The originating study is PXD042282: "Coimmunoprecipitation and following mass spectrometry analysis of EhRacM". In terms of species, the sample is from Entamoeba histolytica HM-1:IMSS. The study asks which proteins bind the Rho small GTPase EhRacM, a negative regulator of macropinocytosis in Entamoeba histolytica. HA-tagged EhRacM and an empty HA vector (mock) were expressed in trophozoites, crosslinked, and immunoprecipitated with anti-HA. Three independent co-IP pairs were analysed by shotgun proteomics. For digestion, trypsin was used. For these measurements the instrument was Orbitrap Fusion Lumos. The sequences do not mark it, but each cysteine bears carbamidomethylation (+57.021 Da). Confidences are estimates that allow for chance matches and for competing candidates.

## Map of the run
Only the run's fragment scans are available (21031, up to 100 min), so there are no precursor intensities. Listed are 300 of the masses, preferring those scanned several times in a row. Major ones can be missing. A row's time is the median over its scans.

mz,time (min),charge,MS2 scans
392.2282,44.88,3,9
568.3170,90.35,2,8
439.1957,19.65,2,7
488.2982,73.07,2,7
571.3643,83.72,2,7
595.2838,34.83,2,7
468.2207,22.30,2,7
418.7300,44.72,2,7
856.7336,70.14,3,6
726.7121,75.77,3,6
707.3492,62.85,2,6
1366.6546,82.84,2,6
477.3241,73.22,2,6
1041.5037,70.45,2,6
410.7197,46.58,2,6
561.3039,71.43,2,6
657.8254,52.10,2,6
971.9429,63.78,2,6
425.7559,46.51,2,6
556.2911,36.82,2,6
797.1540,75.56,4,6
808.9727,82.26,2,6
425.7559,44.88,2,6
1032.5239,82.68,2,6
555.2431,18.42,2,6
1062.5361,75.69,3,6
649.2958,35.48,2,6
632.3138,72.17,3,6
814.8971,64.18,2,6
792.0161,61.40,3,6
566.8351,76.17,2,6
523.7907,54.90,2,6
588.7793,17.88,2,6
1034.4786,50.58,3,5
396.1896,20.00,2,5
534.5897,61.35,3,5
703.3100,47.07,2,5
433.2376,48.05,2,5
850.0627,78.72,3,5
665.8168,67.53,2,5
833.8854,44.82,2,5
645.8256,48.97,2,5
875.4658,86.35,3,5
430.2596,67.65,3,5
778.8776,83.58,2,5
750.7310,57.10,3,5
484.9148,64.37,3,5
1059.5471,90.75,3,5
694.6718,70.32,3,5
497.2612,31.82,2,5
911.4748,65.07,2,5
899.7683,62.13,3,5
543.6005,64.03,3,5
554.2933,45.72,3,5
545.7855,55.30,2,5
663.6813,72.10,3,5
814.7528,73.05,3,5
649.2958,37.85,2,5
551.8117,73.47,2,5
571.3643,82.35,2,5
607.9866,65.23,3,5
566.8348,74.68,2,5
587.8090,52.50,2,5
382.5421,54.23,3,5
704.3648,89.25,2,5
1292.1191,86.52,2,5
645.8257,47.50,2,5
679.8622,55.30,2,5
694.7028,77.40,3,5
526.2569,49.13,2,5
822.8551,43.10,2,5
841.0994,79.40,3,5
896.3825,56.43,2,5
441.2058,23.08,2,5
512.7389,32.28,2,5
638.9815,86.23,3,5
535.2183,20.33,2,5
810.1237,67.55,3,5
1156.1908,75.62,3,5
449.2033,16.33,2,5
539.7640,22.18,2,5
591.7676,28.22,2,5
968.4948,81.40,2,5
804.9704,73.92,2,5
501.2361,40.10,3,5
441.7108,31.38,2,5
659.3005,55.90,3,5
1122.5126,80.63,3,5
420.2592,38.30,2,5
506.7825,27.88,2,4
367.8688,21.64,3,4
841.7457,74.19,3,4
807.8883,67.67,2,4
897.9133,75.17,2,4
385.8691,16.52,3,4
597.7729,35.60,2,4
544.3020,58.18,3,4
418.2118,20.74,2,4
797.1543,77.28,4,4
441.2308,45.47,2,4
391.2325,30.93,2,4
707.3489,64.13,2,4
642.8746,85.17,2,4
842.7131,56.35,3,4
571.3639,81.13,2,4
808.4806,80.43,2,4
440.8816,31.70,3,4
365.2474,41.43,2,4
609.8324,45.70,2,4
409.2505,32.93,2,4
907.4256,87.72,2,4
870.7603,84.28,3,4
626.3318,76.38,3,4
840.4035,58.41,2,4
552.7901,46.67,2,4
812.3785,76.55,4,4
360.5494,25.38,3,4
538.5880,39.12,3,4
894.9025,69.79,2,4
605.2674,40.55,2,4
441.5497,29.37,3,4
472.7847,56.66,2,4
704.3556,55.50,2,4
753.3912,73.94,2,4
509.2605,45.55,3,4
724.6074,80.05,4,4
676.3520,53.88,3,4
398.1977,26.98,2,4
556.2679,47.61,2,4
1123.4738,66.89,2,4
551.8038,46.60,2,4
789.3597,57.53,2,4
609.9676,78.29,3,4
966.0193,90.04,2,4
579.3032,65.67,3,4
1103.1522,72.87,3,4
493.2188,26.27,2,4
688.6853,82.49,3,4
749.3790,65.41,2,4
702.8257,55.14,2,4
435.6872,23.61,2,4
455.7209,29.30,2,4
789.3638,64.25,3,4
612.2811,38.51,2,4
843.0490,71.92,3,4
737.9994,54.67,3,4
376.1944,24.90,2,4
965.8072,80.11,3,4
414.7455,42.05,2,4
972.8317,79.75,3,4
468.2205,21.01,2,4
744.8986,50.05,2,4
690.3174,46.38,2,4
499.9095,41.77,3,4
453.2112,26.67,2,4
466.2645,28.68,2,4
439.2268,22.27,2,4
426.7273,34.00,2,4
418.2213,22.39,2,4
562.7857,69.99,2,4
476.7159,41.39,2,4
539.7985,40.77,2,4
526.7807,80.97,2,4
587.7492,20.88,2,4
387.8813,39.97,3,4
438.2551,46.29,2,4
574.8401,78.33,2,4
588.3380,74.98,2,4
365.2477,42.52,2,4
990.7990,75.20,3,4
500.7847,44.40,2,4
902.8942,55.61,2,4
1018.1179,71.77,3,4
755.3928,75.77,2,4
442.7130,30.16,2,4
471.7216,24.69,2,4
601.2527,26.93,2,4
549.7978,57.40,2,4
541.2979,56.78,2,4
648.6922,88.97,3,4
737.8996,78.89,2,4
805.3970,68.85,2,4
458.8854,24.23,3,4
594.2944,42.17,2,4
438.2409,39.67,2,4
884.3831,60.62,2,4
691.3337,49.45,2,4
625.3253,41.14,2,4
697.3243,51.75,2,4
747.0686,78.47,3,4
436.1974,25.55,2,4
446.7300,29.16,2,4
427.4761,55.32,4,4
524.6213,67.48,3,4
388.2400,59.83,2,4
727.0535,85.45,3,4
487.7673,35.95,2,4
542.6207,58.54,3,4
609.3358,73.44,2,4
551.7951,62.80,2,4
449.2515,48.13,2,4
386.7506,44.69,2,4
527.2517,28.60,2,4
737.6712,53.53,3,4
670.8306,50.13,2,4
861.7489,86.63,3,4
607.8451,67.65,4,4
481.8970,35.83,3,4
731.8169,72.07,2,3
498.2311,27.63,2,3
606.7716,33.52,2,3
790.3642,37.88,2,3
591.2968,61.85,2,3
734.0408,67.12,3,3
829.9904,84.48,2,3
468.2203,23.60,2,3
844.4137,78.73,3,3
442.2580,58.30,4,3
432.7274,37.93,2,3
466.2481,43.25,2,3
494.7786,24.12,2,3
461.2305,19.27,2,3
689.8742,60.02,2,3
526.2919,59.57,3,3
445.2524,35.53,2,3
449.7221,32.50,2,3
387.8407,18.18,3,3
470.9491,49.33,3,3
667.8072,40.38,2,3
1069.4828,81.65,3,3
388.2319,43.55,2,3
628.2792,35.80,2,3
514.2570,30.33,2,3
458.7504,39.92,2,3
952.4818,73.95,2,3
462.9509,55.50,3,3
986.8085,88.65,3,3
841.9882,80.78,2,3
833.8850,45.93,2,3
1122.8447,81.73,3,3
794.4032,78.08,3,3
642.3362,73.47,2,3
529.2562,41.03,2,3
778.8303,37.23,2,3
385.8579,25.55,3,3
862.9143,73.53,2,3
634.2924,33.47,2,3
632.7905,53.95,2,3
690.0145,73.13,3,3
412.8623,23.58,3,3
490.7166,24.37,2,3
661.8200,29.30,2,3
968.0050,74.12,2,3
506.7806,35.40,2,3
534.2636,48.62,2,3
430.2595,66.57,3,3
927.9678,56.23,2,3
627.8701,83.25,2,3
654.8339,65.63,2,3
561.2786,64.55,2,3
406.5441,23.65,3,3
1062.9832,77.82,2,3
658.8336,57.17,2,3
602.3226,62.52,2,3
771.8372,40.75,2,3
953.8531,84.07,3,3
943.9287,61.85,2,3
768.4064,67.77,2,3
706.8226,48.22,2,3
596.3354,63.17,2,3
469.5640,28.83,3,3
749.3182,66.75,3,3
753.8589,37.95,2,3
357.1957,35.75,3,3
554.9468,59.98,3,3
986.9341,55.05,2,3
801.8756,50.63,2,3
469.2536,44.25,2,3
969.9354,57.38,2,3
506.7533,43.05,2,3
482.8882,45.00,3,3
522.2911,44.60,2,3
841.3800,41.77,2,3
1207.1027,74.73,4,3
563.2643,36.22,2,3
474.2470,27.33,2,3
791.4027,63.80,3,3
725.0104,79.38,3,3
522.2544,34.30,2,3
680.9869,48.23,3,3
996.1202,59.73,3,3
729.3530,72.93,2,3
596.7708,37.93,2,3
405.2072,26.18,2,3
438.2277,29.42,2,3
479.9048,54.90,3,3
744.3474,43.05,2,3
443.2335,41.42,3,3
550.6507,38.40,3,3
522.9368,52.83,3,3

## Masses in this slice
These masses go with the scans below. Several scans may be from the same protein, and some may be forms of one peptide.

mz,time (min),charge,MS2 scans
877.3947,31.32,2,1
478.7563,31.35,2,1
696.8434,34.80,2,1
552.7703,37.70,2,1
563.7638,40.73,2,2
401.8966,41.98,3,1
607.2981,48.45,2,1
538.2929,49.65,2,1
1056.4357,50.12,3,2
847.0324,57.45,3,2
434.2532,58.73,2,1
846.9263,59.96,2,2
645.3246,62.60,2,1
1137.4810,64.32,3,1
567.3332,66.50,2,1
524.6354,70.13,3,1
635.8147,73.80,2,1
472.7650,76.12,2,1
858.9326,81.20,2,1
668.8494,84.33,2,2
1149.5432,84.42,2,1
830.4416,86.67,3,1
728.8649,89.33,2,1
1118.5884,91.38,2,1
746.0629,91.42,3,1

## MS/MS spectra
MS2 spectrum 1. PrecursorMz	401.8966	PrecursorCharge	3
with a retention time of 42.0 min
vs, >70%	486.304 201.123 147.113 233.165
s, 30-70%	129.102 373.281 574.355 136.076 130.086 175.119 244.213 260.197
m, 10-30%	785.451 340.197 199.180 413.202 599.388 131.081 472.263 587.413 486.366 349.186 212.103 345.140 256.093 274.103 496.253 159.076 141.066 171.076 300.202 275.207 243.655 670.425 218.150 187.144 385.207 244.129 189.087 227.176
Peak labels:
| m/z | ion |
|---|---|
| 129.102 | y1-H2O |
| 130.086 | y1-NH3 |
| 147.113 | y1 |
| 233.165 | a2 |
| 243.655 | y4++ |
| 256.093 | internal-GTD-H2O |
| 274.103 | internal-GTD |
| 275.207 | y2 |
| 340.197 | internal-PNK |
| 345.140 | internal-GTDA |
| 472.263 | y9++ |
| 486.304 | y4 |
| 599.388 | y5 |
| 670.425 | y6 |
| 785.451 | y7 |
Matches:
1. FIGTDALPNKK, very high
Protein: Uncharacterized protein (EHI_178470, C4LUR3)

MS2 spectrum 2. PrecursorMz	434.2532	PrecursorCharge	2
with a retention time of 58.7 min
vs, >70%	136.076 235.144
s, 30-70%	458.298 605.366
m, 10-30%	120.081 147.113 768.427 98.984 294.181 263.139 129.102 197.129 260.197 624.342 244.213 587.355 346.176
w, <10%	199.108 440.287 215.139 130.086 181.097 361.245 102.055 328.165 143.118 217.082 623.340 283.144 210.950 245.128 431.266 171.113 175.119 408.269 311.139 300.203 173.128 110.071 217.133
Peak labels:
| m/z | ion |
|---|---|
| 120.081 | Imm-F |
| 129.102 | y1-H2O |
| 130.086 | y1-NH3 |
| 136.076 | Imm-Y |
| 147.113 | y1 |
| 171.113 | internal-PT-CO |
| 181.097 | internal-PT-H2O |
| 197.129 | internal-TI-H2O |
| 199.108 | internal-PT |
| 215.139 | internal-TI |
| 235.144 | a2 |
| 245.128 | b2-H2O |
| 260.197 | y2 |
| 263.139 | b2 |
| 283.144 | internal-YF-CO |
| 294.181 | y5-H2O++ |
| 311.139 | internal-YF |
| 328.165 | internal-FPT-H2O |
| 346.176 | internal-FPT |
| 361.245 | y3 |
| 440.287 | y4-H2O |
| 458.298 | y4 |
| 587.355 | y5-H2O |
| 605.366 | y5 |
| 768.427 | y6 |
Matches:
1. VYFPTIK, very high
Protein: Uncharacterized protein (EHI_178470, C4LUR3)

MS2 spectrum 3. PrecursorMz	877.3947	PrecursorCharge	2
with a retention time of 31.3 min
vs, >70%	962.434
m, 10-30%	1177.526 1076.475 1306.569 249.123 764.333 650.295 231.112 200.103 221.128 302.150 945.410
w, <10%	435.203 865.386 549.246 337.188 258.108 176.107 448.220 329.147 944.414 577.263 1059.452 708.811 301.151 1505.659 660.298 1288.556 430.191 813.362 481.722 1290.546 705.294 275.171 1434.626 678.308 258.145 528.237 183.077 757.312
Peak labels:
| m/z | ion |
|---|---|
| 200.103 | internal-AQ |
| 221.128 | a2 |
| 231.112 | b2-H2O |
| 249.123 | b2 |
| 258.108 | internal-QE |
| 258.145 | y2-NH3 |
| 275.171 | y2 |
| 301.151 | internal-TAQ |
| 302.150 | b3-H2O |
| 329.147 | internal-AQE |
| 430.191 | internal-TAQE |
| 435.203 | y3 |
| 448.220 | b4 |
| 481.722 | y8++ |
| 549.246 | y4 |
| 577.263 | b5 |
| 650.295 | y5 |
| 660.298 | b6-H2O |
| 678.308 | b6 |
| 708.811 | y12-H2O++ |
| 764.333 | y6 |
| 865.386 | y7 |
| 944.414 | y8-H2O |
| 945.410 | y8-NH3 |
| 962.434 | y8 |
| 1059.452 | y9-NH3 |
| 1076.475 | y9 |
| 1177.526 | y10 |
| 1288.556 | y11-H2O |
| 1306.569 | y11 |
| 1434.626 | y12 |
| 1505.659 | y13 |
Matches:
1. FTAQETNPTNTNCQK, very high
Protein: Uncharacterized protein (EHI_178470, C4LUR3)

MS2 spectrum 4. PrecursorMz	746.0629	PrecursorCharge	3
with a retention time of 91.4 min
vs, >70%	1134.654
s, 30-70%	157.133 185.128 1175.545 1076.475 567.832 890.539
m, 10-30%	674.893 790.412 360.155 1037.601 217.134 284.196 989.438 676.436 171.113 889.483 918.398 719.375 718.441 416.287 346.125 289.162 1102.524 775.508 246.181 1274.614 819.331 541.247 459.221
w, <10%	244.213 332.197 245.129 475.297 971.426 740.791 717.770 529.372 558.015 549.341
Peak labels:
| m/z | ion |
|---|---|
| 157.133 | a2 |
| 185.128 | b2 |
| 217.134 | internal-PF-CO |
| 245.129 | internal-PF |
| 246.181 | y2 |
| 284.196 | b3 |
| 332.197 | internal-FLA |
| 360.155 | internal-PFD |
| 416.287 | y4 |
| 459.221 | internal-PFDV |
| 529.372 | y5 |
| 567.832 | y10++ |
| 676.436 | y6 |
| 719.375 | internal-PFDVFL |
| 775.508 | y7 |
| 890.539 | y8 |
| 971.426 | b10-H2O |
| 989.438 | b10 |
| 1037.601 | y9 |
| 1102.524 | b11 |
| 1134.654 | y10 |
Matches:
1. AIVADTCGSNLPFDVFLAVVK, very high
Protein: Uncharacterized protein (EHI_178470, C4LUR3)
Apparently also in the isolation window: GILGYTEDLVVSSDFVHDNR, 3+, precursor 746.04. Ions: b2 171.113, y2 289.162, y4 541.247, y9 1076.475, y10 1175.545, y11 1274.614

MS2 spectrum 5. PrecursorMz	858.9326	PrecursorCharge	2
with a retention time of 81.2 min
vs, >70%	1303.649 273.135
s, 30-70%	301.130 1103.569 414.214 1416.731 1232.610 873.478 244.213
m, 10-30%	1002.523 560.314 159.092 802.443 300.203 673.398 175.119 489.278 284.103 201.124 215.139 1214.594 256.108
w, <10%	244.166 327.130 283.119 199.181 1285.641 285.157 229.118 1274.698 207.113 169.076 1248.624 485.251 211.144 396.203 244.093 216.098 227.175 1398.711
Peak labels:
| m/z | ion |
|---|---|
| 159.092 | Imm-W |
| 175.119 | y1 |
| 216.098 | internal-AGS |
| 273.135 | a2 |
| 283.119 | b2-H2O |
| 284.103 | b2-NH3 |
| 301.130 | b2 |
| 396.203 | b3-H2O |
| 414.214 | b3 |
| 485.251 | b4 |
| 489.278 | y5 |
| 560.314 | y6 |
| 673.398 | y7 |
| 802.443 | y8 |
| 873.478 | y9 |
| 1002.523 | y10 |
| 1103.569 | y11 |
| 1214.594 | y12-H2O |
| 1232.610 | y12 |
| 1285.641 | y13-H2O |
| 1303.649 | y13 |
| 1398.711 | y14-H2O |
| 1416.731 | y14 |
Matches:
1. NWLAETEAEIAGSAVR, very high
Protein: Rab family GTPase (EHI_114640, A0A8U0WPW6)

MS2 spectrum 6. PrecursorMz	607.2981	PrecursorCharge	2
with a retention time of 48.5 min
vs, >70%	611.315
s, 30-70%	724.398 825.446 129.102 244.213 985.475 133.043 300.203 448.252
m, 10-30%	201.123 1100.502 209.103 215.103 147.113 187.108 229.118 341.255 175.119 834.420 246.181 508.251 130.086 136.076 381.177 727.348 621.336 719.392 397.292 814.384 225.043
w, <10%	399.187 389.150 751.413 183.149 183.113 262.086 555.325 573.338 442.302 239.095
Peak labels:
| m/z | ion |
|---|---|
| 133.043 | Imm-C(cam) |
| 136.076 | Imm-Y |
| 175.119 | y1 |
| 187.108 | internal-SV |
| 201.123 | a2 |
| 229.118 | b2 |
| 262.086 | internal-CT |
| 389.150 | b3 |
| 448.252 | y4 |
| 611.315 | y5 |
| 724.398 | y6 |
| 825.446 | y7 |
| 985.475 | y8 |
| 1100.502 | y9 |
Matches:
1. LDCTIYSSVR, very high
Protein: Uncharacterized protein (EHI_178470, C4LUR3)

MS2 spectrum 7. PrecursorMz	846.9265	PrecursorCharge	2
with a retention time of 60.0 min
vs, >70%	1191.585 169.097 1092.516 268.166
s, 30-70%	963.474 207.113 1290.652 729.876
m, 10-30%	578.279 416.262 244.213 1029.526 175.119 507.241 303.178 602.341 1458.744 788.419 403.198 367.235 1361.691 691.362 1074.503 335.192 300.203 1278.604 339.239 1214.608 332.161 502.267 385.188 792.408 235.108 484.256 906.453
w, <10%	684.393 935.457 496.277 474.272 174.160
Peak labels:
| m/z | ion |
|---|---|
| 169.097 | internal-PA |
| 207.113 | a2 |
| 235.108 | b2 |
| 268.166 | internal-PAV |
| 332.161 | b3 |
| 335.192 | y3 |
| 367.235 | internal-PAVV |
| 385.188 | b4-H2O |
| 403.198 | b4 |
| 474.272 | a5 |
| 484.256 | b5-H2O |
| 496.277 | internal-PAVVE |
| 502.267 | b5 |
| 507.241 | y5 |
| 578.279 | y6 |
| 691.362 | y7 |
| 729.876 | y15++ |
| 792.408 | y8 |
| 906.453 | y9 |
| 963.474 | y10 |
| 1074.503 | y11-H2O |
| 1092.516 | y11 |
| 1191.585 | y12 |
| 1290.652 | y13 |
| 1361.691 | y14 |
| 1458.744 | y15 |
Matches:
1. SFPAVVEGNTLAGDSTK, very high
Protein: Uncharacterized protein (EHI_178470, C4LUR3)

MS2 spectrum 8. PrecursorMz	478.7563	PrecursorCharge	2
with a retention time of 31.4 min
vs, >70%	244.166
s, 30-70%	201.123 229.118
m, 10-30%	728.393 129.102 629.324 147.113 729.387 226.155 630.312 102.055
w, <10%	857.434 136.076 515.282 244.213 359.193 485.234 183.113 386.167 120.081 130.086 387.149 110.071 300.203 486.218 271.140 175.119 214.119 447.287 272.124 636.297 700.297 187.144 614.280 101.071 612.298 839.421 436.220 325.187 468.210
Peak labels:
| m/z | ion |
|---|---|
| 102.055 | Imm-E |
| 129.102 | y1-H2O |
| 130.086 | y1-NH3 |
| 147.113 | y1 |
| 201.123 | a2 |
| 214.119 | internal-VN |
| 226.155 | y2-H2O |
| 229.118 | b2 |
| 244.166 | y2 |
| 271.140 | internal-VNG |
| 272.124 | internal-GVD |
| 359.193 | y3 |
| 386.167 | internal-NGVD |
| 515.282 | y5 |
| 612.298 | y6-NH3 |
| 629.324 | y6 |
| 728.393 | y7 |
| 839.421 | y8-H2O |
| 857.434 | y8 |
Matches:
1. VEVNGVDPK, very high
Protein: Uncharacterized protein (EHI_178470, C4LUR3)

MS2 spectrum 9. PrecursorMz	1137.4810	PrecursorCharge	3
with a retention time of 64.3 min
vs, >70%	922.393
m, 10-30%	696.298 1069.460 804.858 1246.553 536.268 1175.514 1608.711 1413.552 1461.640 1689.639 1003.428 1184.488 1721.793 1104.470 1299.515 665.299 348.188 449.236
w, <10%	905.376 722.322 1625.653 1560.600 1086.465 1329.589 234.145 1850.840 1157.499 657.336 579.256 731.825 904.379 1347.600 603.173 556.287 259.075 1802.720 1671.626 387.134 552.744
Peak labels:
| m/z | ion |
|---|---|
| 234.145 | y2 |
| 348.188 | y3 |
| 387.134 | internal-PEC |
| 449.236 | y4 |
| 536.268 | y5 |
| 552.744 | b10++ |
| 556.287 | b5 |
| 579.256 | b11-H2O++ |
| 657.336 | b6 |
| 665.299 | b13-H2O++ |
| 696.298 | y6 |
| 722.322 | b14-H2O++ |
| 804.858 | b15++ |
| 904.379 | y8-H2O |
| 922.393 | y8 |
| 1003.428 | b9 |
| 1069.460 | y9 |
| 1086.465 | b10-H2O |
| 1104.470 | b10 |
| 1157.499 | b11-H2O |
| 1175.514 | b11 |
| 1184.488 | y10 |
| 1246.553 | b12 |
| 1299.515 | y11 |
| 1329.589 | b13-H2O |
| 1347.600 | b13 |
| 1413.552 | y12 |
| 1461.640 | b14 |
| 1560.600 | y13 |
| 1608.711 | b15 |
| 1671.626 | y14-H2O |
| 1689.639 | y14 |
| 1721.793 | b16 |
| 1802.720 | y15 |
| 1850.840 | b17 |
Matches:
1. IAAYHTCGETAATNFIEM[+15.9949]NDDFPECSTNSK, very high
Protein: Uncharacterized protein (EHI_178470, C4LUR3)

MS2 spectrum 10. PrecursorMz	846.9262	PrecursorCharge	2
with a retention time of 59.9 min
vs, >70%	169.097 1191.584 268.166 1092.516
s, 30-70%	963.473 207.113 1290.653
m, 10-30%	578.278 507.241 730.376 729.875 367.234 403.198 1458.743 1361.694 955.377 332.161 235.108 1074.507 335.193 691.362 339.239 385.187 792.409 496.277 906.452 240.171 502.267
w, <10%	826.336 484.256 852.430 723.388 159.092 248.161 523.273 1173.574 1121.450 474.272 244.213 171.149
Same precursor as scan 7 and at about the same time. Shared peaks include scan 7's y9, y10, y11, y12, y13, y14, y15 and y15++.
Peak labels:
| m/z | ion |
|---|---|
| 169.097 | internal-PA |
| 207.113 | a2 |
| 235.108 | b2 |
| 248.161 | y2 |
| 268.166 | internal-PAV |
| 332.161 | b3 |
| 335.193 | y3 |
| 367.234 | internal-PAVV |
| 385.187 | b4-H2O |
| 403.198 | b4 |
| 474.272 | a5 |
| 484.256 | b5-H2O |
| 496.277 | internal-PAVVE |
| 502.267 | b5 |
| 507.241 | y5 |
| 578.278 | y6 |
| 691.362 | y7 |
| 729.875 | y15++ |
| 730.376 | b7 |
| 792.409 | y8 |
| 906.452 | y9 |
| 963.473 | y10 |
| 1074.507 | y11-H2O |
| 1092.516 | y11 |
| 1173.574 | y12-H2O |
| 1191.584 | y12 |
| 1290.653 | y13 |
| 1361.694 | y14 |
| 1458.743 | y15 |
Matches:
1. SFPAVVEGNTLAGDSTK, very high
Protein: Uncharacterized protein (EHI_178470, C4LUR3)

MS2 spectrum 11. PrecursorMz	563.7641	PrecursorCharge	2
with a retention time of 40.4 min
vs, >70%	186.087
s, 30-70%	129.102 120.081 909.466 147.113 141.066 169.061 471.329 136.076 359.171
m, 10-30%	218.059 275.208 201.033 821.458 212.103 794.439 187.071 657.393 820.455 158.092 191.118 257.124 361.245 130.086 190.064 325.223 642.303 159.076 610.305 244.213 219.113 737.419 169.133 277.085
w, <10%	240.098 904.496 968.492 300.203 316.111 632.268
Peak labels:
| m/z | ion |
|---|---|
| 129.102 | y1-H2O |
| 130.086 | y1-NH3 |
| 136.076 | Imm-Y |
| 147.113 | y1 |
| 190.064 | a2 |
| 218.059 | b2 |
| 361.245 | y3 |
| 737.419 | y7 |
| 794.439 | y8 |
| 909.466 | y9 |
Matches:
1. GCN[+0.9840]GGGYVTIK, very high
Protein: Uncharacterized protein (EHI_178470, C4LUR3)

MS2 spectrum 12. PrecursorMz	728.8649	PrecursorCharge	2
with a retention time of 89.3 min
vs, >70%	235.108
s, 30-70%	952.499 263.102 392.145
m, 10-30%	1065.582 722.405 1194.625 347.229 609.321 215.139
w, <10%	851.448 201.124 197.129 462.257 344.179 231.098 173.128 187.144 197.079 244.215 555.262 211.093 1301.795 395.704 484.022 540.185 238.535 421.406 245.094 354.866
Peak labels:
| m/z | ion |
|---|---|
| 173.128 | internal-SI-CO |
| 187.144 | internal-IT-CO |
| 197.129 | internal-IT-H2O |
| 201.124 | internal-SI |
| 215.139 | internal-IT |
| 231.098 | internal-TE |
| 235.108 | a2 |
| 245.094 | b2-H2O |
| 263.102 | b2 |
| 344.179 | internal-EIT |
| 347.229 | y3 |
| 392.145 | b3 |
| 462.257 | y4 |
| 609.321 | y5 |
| 722.405 | y6 |
| 851.448 | y7 |
| 952.499 | y8 |
| 1065.582 | y9 |
| 1194.625 | y10 |
Matches:
1. DFEITELFDSIK, very high
Protein: Pumilio family RNA-binding protein (EHI_148330, C4LT03)

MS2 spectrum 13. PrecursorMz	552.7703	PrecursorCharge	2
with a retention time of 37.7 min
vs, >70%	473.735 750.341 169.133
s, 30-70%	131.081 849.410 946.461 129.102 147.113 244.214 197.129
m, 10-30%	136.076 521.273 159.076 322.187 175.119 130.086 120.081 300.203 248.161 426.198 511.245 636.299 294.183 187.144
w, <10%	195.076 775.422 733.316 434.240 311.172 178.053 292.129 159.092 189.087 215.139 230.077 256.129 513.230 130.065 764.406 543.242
Peak labels:
| m/z | ion |
|---|---|
| 129.102 | y1-H2O |
| 130.086 | y1-NH3 |
| 131.081 | a2 |
| 147.113 | y1 |
| 159.076 | b2 |
| 159.092 | Imm-W |
| 169.133 | internal-PV-CO |
| 197.129 | internal-PV |
| 230.077 | internal-ND |
| 248.161 | y2 |
| 256.129 | b3 |
| 311.172 | internal-PVN |
| 426.198 | internal-PVND |
| 434.240 | y3 |
| 473.735 | y8++ |
| 513.230 | internal-PVNDS |
| 521.273 | y4 |
| 636.299 | y5 |
| 733.316 | y6-NH3 |
| 750.341 | y6 |
| 849.410 | y7 |
| 946.461 | y8 |
Matches:
1. SAPVNDSWTK, very high
Protein: Uncharacterized protein (EHI_178470, C4LUR3)

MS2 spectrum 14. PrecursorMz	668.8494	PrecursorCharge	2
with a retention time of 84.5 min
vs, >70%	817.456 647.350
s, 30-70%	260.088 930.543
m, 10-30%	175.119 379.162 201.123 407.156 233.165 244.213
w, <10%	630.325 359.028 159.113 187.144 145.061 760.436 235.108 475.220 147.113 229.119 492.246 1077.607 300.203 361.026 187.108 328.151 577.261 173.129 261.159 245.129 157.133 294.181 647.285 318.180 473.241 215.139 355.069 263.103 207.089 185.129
Peak labels:
| m/z | ion |
|---|---|
| 145.061 | b2 |
| 175.119 | y1 |
| 201.123 | internal-LD-CO |
| 229.119 | internal-LD |
| 233.165 | internal-FI-CO |
| 235.108 | internal-DF-CO |
| 245.129 | internal-PF |
| 260.088 | b3 |
| 261.159 | internal-FI |
| 263.103 | internal-DF |
| 318.180 | internal-FIG |
| 379.162 | a4 |
| 407.156 | b4 |
| 473.241 | internal-PFLD |
| 577.261 | b6 |
| 630.325 | y5-NH3 |
| 647.350 | y5 |
| 760.436 | y6 |
| 817.456 | y7 |
| 930.543 | y8 |
| 1077.607 | y9 |
Matches:
1. SGDFIGIPFLDR, very high
Protein: DUF4870 domain-containing protein (EHI_054480, C4M2H9)

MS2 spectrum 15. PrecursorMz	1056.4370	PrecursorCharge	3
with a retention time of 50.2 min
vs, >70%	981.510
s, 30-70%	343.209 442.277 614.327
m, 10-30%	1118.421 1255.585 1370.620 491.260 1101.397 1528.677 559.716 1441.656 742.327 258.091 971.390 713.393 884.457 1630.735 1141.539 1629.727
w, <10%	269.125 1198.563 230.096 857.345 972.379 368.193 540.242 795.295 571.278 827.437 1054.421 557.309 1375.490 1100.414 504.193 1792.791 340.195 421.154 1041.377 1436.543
Peak labels:
| m/z | ion |
|---|---|
| 230.096 | internal-PC-CO |
| 258.091 | internal-PC |
| 269.125 | internal-PGN |
| 343.209 | y3 |
| 368.193 | internal-PGNV |
| 421.154 | internal-PCY |
| 442.277 | y4 |
| 491.260 | y10++ |
| 540.242 | internal-PGNVGD |
| 557.309 | y5 |
| 571.278 | y11++ |
| 614.327 | y6 |
| 713.393 | y7 |
| 827.437 | y8 |
| 857.345 | b8 |
| 884.457 | y9 |
| 971.390 | b9 |
| 981.510 | y10 |
| 1054.421 | b10-CH4SO |
| 1100.414 | b10-H2O |
| 1101.397 | b10-NH3 |
| 1118.421 | b10 |
| 1141.539 | y11 |
| 1198.563 | y12 |
| 1255.585 | y13 |
| 1370.620 | y14 |
| 1441.656 | y15 |
| 1528.677 | y16 |
| 1629.727 | y17 |
| 1630.735 | y17 iso1 |
| 1792.791 | y18 |
Matches:
1. APIEGNCDNM[+15.9949]PCYTSADGGCPGNVGDVPAR, very high
Protein: Uncharacterized protein (EHI_178470, C4LUR3)

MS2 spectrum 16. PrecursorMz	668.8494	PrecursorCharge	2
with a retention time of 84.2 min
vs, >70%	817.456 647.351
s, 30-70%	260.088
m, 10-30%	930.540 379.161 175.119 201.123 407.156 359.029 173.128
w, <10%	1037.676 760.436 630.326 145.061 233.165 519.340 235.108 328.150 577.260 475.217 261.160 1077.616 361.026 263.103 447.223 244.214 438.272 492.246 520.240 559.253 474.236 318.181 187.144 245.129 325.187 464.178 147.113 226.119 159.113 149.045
The same precursor as scan 14 and at about the same time. Shared peaks include that scan's b4, b6, y1, y5, y6, y7, y8 and y9.
Peak labels:
| m/z | ion |
|---|---|
| 145.061 | b2 |
| 175.119 | y1 |
| 233.165 | internal-FI-CO |
| 235.108 | internal-DF-CO |
| 245.129 | internal-PF |
| 260.088 | b3 |
| 261.160 | internal-FI |
| 263.103 | internal-DF |
| 318.181 | internal-FIG |
| 379.161 | a4 |
| 407.156 | b4 |
| 492.246 | a5 |
| 520.240 | b5 |
| 559.253 | b6-H2O |
| 577.260 | b6 |
| 630.326 | y5-NH3 |
| 647.351 | y5 |
| 760.436 | y6 |
| 817.456 | y7 |
| 930.540 | y8 |
| 1077.616 | y9 |
Matches:
1. SGDFIGIPFLDR, very high
Protein: DUF4870 domain-containing protein (EHI_054480, C4M2H9)

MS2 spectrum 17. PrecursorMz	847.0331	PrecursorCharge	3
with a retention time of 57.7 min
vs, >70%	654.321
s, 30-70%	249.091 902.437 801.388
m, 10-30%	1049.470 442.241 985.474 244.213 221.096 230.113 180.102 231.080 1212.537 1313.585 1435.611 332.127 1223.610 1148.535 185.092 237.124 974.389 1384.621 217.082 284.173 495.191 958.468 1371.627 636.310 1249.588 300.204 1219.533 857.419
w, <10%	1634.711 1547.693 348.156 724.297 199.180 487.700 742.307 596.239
Peak labels:
| m/z | ion |
|---|---|
| 185.092 | b2-CH4SO |
| 221.096 | a2 |
| 230.113 | internal-TQ |
| 231.080 | b2-H2O |
| 249.091 | b2 |
| 284.173 | y2 |
| 332.127 | b3-H2O |
| 442.241 | y4 |
| 495.191 | b4-H2O |
| 596.239 | b5-H2O |
| 636.310 | y6-H2O |
| 654.321 | y6 |
| 724.297 | b6-H2O |
| 742.307 | b6 |
| 801.388 | y7 |
| 902.437 | y8 |
| 974.389 | b8-H2O |
| 985.474 | y9-CH4SO |
| 1049.470 | y9 |
| 1148.535 | y10-CH4SO |
| 1212.537 | y10 |
| 1249.588 | y11-CH4SO |
| 1313.585 | y11 |
| 1384.621 | y12 |
| 1547.693 | y13 |
| 1634.711 | y14 |
Matches:
1. M[+15.9949]TTYTQYSYATYM[+15.9949]TFPDGTHK, very high
Protein: Uncharacterized protein (EHI_178470, C4LUR3)

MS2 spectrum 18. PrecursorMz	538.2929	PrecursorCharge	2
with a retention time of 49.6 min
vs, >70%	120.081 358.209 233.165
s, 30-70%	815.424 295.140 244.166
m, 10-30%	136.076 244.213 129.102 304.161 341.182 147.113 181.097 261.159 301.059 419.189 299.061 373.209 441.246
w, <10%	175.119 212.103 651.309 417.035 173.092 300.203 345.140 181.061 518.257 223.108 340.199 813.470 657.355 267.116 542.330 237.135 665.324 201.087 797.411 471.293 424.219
Against scan 1, the neutral mass is about 128.10 Da lighter. Shared peaks include scan 1's y1. Shifted by that mass: scan 1's y4 to 358.209 (y3 here), y5 to 471.293 (y4 here), y6 to 542.330 (y5 here), y7 to 657.355 (y6 here).
Peak labels:
| m/z | ion |
|---|---|
| 120.081 | Imm-F |
| 129.102 | y1-H2O |
| 147.113 | y1 |
| 212.103 | internal-PN |
| 233.165 | a2 |
| 261.159 | b2 |
| 340.199 | y3-H2O |
| 341.182 | y3-NH3 |
| 345.140 | internal-GTDA |
| 358.209 | y3 |
| 471.293 | y4 |
| 542.330 | y5 |
| 657.355 | y6 |
| 815.424 | b8 |
Matches:
1. FIGTDALPNK, very high
Protein: Uncharacterized protein (EHI_178470, C4LUR3)
Apparently also in the isolation window: HVGLEDEGNFVDER, 3+, precursor 539.25. Ions: y1 175.119, b2 237.135, y2 304.161, y3 419.189, y4 518.257, b6 651.309, y5 665.324

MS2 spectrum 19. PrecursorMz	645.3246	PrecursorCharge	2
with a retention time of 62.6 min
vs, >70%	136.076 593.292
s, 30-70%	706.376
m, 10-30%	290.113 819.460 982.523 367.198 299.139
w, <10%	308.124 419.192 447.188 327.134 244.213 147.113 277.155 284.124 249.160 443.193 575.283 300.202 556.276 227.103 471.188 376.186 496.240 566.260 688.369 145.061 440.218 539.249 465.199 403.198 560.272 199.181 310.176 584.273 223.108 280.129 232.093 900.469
Peak labels:
| m/z | ion |
|---|---|
| 136.076 | Imm-Y |
| 145.061 | b2 |
| 147.113 | y1 |
| 227.103 | internal-PE |
| 249.160 | internal-YL-CO |
| 277.155 | internal-YL |
| 280.129 | a3 |
| 284.124 | internal-PEG |
| 290.113 | b3-H2O |
| 299.139 | internal-YY-CO |
| 308.124 | b3 |
| 310.176 | y2 |
| 327.134 | internal-YY |
| 367.198 | y3 |
| 440.218 | internal-YYL |
| 443.193 | a4 |
| 447.188 | internal-PEGY |
| 471.188 | b4 |
| 496.240 | y4 |
| 556.276 | a5 |
| 566.260 | b5-H2O |
| 575.283 | y5-H2O |
| 584.273 | b5 |
| 593.292 | y5 |
| 688.369 | y6-H2O |
| 706.376 | y6 |
| 819.460 | y7 |
| 982.523 | y8 |
Matches:
1. GSYYLIPEGYK, very high
Protein: Uncharacterized protein (EHI_178470, C4LUR3)

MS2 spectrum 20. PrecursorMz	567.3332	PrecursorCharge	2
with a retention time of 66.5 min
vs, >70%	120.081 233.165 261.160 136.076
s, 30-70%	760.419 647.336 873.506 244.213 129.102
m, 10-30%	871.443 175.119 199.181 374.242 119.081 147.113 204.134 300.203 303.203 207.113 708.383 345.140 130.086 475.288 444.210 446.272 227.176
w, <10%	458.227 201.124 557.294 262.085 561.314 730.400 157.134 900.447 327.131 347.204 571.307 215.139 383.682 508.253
Peak labels:
| m/z | ion |
|---|---|
| 120.081 | Imm-F |
| 129.102 | y1-H2O |
| 130.086 | y1-NH3 |
| 147.113 | y1 |
| 199.181 | internal-LI-CO |
| 204.134 | y2 |
| 227.176 | internal-LI |
| 233.165 | a2 |
| 261.160 | b2 |
| 303.203 | y3 |
| 345.140 | internal-GDTA |
| 374.242 | b3 |
| 475.288 | y5 |
| 647.336 | y7 |
| 760.419 | b7 |
| 873.506 | y9 |
Matches:
1. FLIIGDTAVGK, very high
Protein: Rab family GTPase (EHI_114640, A0A8U0WPW6)

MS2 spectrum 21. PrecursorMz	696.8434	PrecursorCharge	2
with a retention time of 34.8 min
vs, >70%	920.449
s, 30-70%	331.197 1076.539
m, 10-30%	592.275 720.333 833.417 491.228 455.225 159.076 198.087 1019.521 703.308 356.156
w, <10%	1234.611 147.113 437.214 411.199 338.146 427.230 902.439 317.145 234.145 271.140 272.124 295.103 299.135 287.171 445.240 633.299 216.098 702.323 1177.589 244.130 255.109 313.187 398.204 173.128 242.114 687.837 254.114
Peak labels:
| m/z | ion |
|---|---|
| 147.113 | y1 |
| 159.076 | b2 |
| 198.087 | b3-H2O |
| 216.098 | b3 |
| 234.145 | y2 |
| 244.130 | internal-GVS |
| 299.135 | b4-H2O |
| 313.187 | y3-H2O |
| 317.145 | b4 |
| 331.197 | y3 |
| 356.156 | b5-H2O |
| 455.225 | b6-H2O |
| 491.228 | y4 |
| 592.275 | y5 |
| 687.837 | parent-H2O++ |
| 702.323 | y6-H2O |
| 703.308 | y6-NH3 |
| 720.333 | y6 |
| 833.417 | y7 |
| 902.439 | y8-H2O |
| 920.449 | y8 |
| 1019.521 | y9 |
| 1076.539 | y10 |
| 1177.589 | y11 |
| 1234.611 | y12 |
Matches:
1. GTGTGVSIQTCPSK, very high
Protein: Uncharacterized protein (EHI_178470, C4LUR3)

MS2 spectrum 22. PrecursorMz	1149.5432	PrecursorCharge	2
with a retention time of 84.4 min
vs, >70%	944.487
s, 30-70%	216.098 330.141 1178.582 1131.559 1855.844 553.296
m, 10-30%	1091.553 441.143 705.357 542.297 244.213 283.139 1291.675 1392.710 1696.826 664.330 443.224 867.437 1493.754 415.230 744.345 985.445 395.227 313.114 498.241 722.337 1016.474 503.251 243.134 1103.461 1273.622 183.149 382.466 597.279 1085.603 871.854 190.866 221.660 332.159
Peak labels:
| m/z | ion |
|---|---|
| 216.098 | b2 |
| 313.114 | b3-NH3 |
| 330.141 | b3 |
| 332.159 | internal-SFP |
| 395.227 | y3 |
| 415.230 | a4 |
| 443.224 | b4 |
| 542.297 | y4 |
| 705.357 | y5 |
| 944.487 | y8 |
| 1091.553 | y9 |
| 1103.461 | b10-NH3 |
| 1178.582 | y10 |
| 1291.675 | y11 |
| 1392.710 | y12 |
| 1493.754 | y13 |
| 1855.844 | y16 |
Matches:
1. TNNICSDTTLSFPAAYFTFK, very high
Protein: Uncharacterized protein (EHI_178470, C4LUR3)

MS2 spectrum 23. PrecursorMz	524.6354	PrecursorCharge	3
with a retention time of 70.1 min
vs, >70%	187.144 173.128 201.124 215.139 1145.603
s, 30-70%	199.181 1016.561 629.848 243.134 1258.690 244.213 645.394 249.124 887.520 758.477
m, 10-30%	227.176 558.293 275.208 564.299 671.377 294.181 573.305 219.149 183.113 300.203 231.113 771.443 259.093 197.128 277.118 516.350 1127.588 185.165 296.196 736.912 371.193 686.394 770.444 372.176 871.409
Peak labels:
| m/z | ion |
|---|---|
| 173.128 | a2 |
| 183.113 | b2-H2O |
| 187.144 | internal-TI-CO |
| 197.128 | internal-TI-H2O |
| 199.181 | internal-IL-CO |
| 201.124 | b2 |
| 215.139 | internal-TI |
| 227.176 | internal-IL |
| 243.134 | internal-LE |
| 259.093 | internal-EE |
| 275.208 | y2 |
| 296.196 | b3-H2O |
| 371.193 | internal-LEQ |
| 372.176 | internal-LEE |
| 516.350 | y4 |
| 564.299 | y9-H2O++ |
| 573.305 | y9++ |
| 629.848 | y10++ |
| 645.394 | y5 |
| 686.394 | y11++ |
| 736.912 | y12++ |
| 758.477 | y6 |
| 887.520 | y7 |
| 1016.561 | y8 |
| 1127.588 | y9-H2O |
| 1145.603 | y9 |
| 1258.690 | y10 |
Matches:
1. VTILEEELEQIKK, very high
Protein: GRIP domain-containing protein (EHI_176850, C4MB02)

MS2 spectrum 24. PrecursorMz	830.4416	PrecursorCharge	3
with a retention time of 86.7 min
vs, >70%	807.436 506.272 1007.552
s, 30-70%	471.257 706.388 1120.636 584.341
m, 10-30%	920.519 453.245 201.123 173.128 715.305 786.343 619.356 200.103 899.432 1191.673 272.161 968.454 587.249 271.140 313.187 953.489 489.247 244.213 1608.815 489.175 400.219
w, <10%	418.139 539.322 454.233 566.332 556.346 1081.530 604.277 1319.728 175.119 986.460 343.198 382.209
Peak labels:
| m/z | ion |
|---|---|
| 173.128 | a2 |
| 175.119 | y1 |
| 200.103 | internal-AQ |
| 201.123 | b2 |
| 271.140 | internal-AQA |
| 272.161 | b3 |
| 313.187 | internal-LAQ |
| 382.209 | b4-H2O |
| 400.219 | b4 |
| 418.139 | internal-CEQ |
| 453.245 | b5-H2O |
| 454.233 | b5-NH3 |
| 471.257 | b5 |
| 489.175 | internal-CEQA |
| 489.247 | y4-NH3 |
| 506.272 | y4 |
| 556.346 | a6 |
| 566.332 | b6-H2O |
| 584.341 | b6 |
| 587.249 | internal-PTVCE |
| 619.356 | y5 |
| 706.388 | y6 |
| 715.305 | internal-PTVCEQ |
| 807.436 | y7 |
| 920.519 | y8 |
| 953.489 | y17++ |
| 1007.552 | y9 |
| 1120.636 | y10 |
| 1191.673 | y11 |
| 1319.728 | y12 |
| 1608.815 | y14 |
Matches:
1. SLAQAIPTVCEQALSITSLPFSR, very high
Protein: Uncharacterized protein (EHI_178470, C4LUR3)

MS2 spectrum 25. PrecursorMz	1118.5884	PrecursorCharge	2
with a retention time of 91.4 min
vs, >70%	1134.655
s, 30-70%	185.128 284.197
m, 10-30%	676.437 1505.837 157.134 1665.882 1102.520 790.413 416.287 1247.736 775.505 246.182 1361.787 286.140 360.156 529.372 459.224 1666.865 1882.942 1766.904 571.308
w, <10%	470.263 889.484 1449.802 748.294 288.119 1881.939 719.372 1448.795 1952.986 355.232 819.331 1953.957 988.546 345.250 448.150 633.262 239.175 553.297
Same neutral mass as scan 4, in a different charge state and at about the same time. Recurring here: that scan's b3, b11, y2, y4, y5, y6, y7 and y10.
Peak labels:
| m/z | ion |
|---|---|
| 157.134 | a2 |
| 185.128 | b2 |
| 246.182 | y2 |
| 284.197 | b3 |
| 286.140 | internal-VAD |
| 288.119 | internal-ADT |
| 345.250 | y3 |
| 355.232 | b4 |
| 360.156 | internal-PFD |
| 416.287 | y4 |
| 448.150 | internal-ADTC |
| 459.224 | internal-PFDV |
| 470.263 | b5 |
| 529.372 | y5 |
| 553.297 | b6-H2O |
| 571.308 | b6 |
| 676.437 | y6 |
| 719.372 | internal-PFDVFL |
| 775.505 | y7 |
| 1102.520 | b11 |
| 1134.655 | y10 |
| 1247.736 | y11 |
| 1361.787 | y12 |
| 1448.795 | y13 |
| 1449.802 | y13 iso1 |
| 1505.837 | y14 |
| 1665.882 | y15 |
| 1766.904 | y16 |
| 1881.939 | y17 |
| 1882.942 | y17 iso1 |
| 1952.986 | y18 |
Matches:
1. AIVADTCGSNLPFDVFLAVVK, very high
Protein: Uncharacterized protein (EHI_178470, C4LUR3)

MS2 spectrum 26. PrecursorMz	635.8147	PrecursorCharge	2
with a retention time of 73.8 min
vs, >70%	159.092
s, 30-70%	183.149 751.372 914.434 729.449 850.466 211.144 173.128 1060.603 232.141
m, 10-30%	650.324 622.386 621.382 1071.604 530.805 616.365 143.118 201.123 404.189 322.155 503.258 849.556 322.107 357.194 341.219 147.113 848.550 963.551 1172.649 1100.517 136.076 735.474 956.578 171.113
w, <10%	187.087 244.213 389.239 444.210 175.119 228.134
Peak labels:
| m/z | ion |
|---|---|
| 136.076 | Imm-Y |
| 143.118 | a2 |
| 159.092 | Imm-W |
| 171.113 | b2 |
| 175.119 | y1 |
| 232.141 | y2 |
| 357.194 | b3 |
| 404.189 | y4 |
| 503.258 | y5 |
| 650.324 | y6 |
| 751.372 | y7 |
| 914.434 | y8 |
| 1100.517 | y9 |
Matches:
1. GLWYTFVGDGR, very high
Protein: Uncharacterized protein (EHI_178470, C4LUR3)
Apparently also in the isolation window: VTDNIINLLEK, 2+, precursor 636.36. Ions: y1 147.113, b2 201.123, y3 389.239, y5 616.365, y6 729.449, y8 956.578, y9 1071.604, y10 1172.649

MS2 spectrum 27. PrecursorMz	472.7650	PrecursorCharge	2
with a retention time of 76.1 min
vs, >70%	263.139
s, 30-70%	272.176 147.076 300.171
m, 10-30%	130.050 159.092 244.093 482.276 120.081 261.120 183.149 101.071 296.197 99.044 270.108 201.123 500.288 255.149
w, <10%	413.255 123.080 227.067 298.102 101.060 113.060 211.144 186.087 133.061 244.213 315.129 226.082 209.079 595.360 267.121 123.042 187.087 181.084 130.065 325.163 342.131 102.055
Peak labels:
| m/z | ion |
|---|---|
| 101.071 | Imm-Q |
| 130.050 | y1-NH3 |
| 147.076 | y1 |
| 159.092 | Imm-W |
| 186.087 | internal-AN |
| 201.123 | internal-LS |
| 244.093 | y2-NH3 |
| 261.120 | y2 |
| 272.176 | a2 |
| 300.171 | b2 |
| 315.129 | y3-NH3 |
| 413.255 | b3 |
| 482.276 | b4-H2O |
| 500.288 | b4 |
| 595.360 | b5-H2O |
Matches:
1. WILSIANQ, very high
Protein: DUF4870 domain-containing protein (EHI_054480, C4M2H9)

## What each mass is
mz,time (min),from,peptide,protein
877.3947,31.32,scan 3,FTAQETNPTNTNCQK,Uncharacterized protein (C4LUR3)
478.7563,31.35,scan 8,VEVNGVDPK,Uncharacterized protein (C4LUR3)
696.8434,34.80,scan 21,GTGTGVSIQTCPSK,Uncharacterized protein (C4LUR3)
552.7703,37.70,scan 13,SAPVNDSWTK,Uncharacterized protein (C4LUR3)
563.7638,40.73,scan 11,GCN[+0.9840]GGGYVTIK,Uncharacterized protein (C4LUR3)
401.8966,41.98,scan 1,FIGTDALPNKK,Uncharacterized protein (C4LUR3)
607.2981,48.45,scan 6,LDCTIYSSVR,Uncharacterized protein (C4LUR3)
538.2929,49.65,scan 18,FIGTDALPNK,Uncharacterized protein (C4LUR3)
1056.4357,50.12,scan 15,APIEGNCDNM[+15.9949]PCYTSADGGCPGNVGDVPAR,Uncharacterized protein (C4LUR3)
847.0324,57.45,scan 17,M[+15.9949]TTYTQYSYATYM[+15.9949]TFPDGTHK,Uncharacterized protein (C4LUR3)
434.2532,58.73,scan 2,VYFPTIK,Uncharacterized protein (C4LUR3)
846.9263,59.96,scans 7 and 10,SFPAVVEGNTLAGDSTK,Uncharacterized protein (C4LUR3)
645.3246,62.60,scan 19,GSYYLIPEGYK,Uncharacterized protein (C4LUR3)
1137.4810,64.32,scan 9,IAAYHTCGETAATNFIEM[+15.9949]NDDFPECSTNSK,Uncharacterized protein (C4LUR3)
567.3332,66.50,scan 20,FLIIGDTAVGK,Rab family GTPase (A0A8U0WPW6)
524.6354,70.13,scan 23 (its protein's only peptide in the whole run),VTILEEELEQIKK,GRIP domain-containing protein (C4MB02) (rests on one peptide)
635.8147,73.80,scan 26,GLWYTFVGDGR,Uncharacterized protein (C4LUR3)
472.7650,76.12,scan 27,WILSIANQ,DUF4870 domain-containing protein (C4M2H9)
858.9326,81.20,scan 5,NWLAETEAEIAGSAVR,Rab family GTPase (A0A8U0WPW6)
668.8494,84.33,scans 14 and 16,SGDFIGIPFLDR,DUF4870 domain-containing protein (C4M2H9)
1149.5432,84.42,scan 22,TNNICSDTTLSFPAAYFTFK,Uncharacterized protein (C4LUR3)
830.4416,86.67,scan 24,SLAQAIPTVCEQALSITSLPFSR,Uncharacterized protein (C4LUR3)
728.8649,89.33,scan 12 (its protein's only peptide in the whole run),DFEITELFDSIK,Pumilio family RNA-binding protein (C4LT03) (rests on one peptide)
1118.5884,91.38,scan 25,AIVADTCGSNLPFDVFLAVVK,Uncharacterized protein (C4LUR3)
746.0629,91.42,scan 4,AIVADTCGSNLPFDVFLAVVK,Uncharacterized protein (C4LUR3)

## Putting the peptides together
- Scans 1, 2, 3, 4, 6, 7, 8, 9, 10, 11, 13, 15, 17, 18, 19, 21, 22, 24, 25 and 26: 18 peptides of Uncharacterized protein (EHI_178470, C4LUR3). These scans cover residues 89-118, 145-159, 165-260, 284-350, 459-469, 623-633, 685-705, 709-719 and 779-787 of its 895 residues.
- Scans 5 and 20: 2 peptides of Rab family GTPase (EHI_114640, A0A8U0WPW6). These scans cover residues 13-23 and 101-116 of its 199 residues.
- Scans 14, 16 and 27: 2 peptides of DUF4870 domain-containing protein (EHI_054480, C4M2H9). These scans cover residues 113-132 of its 132 residues.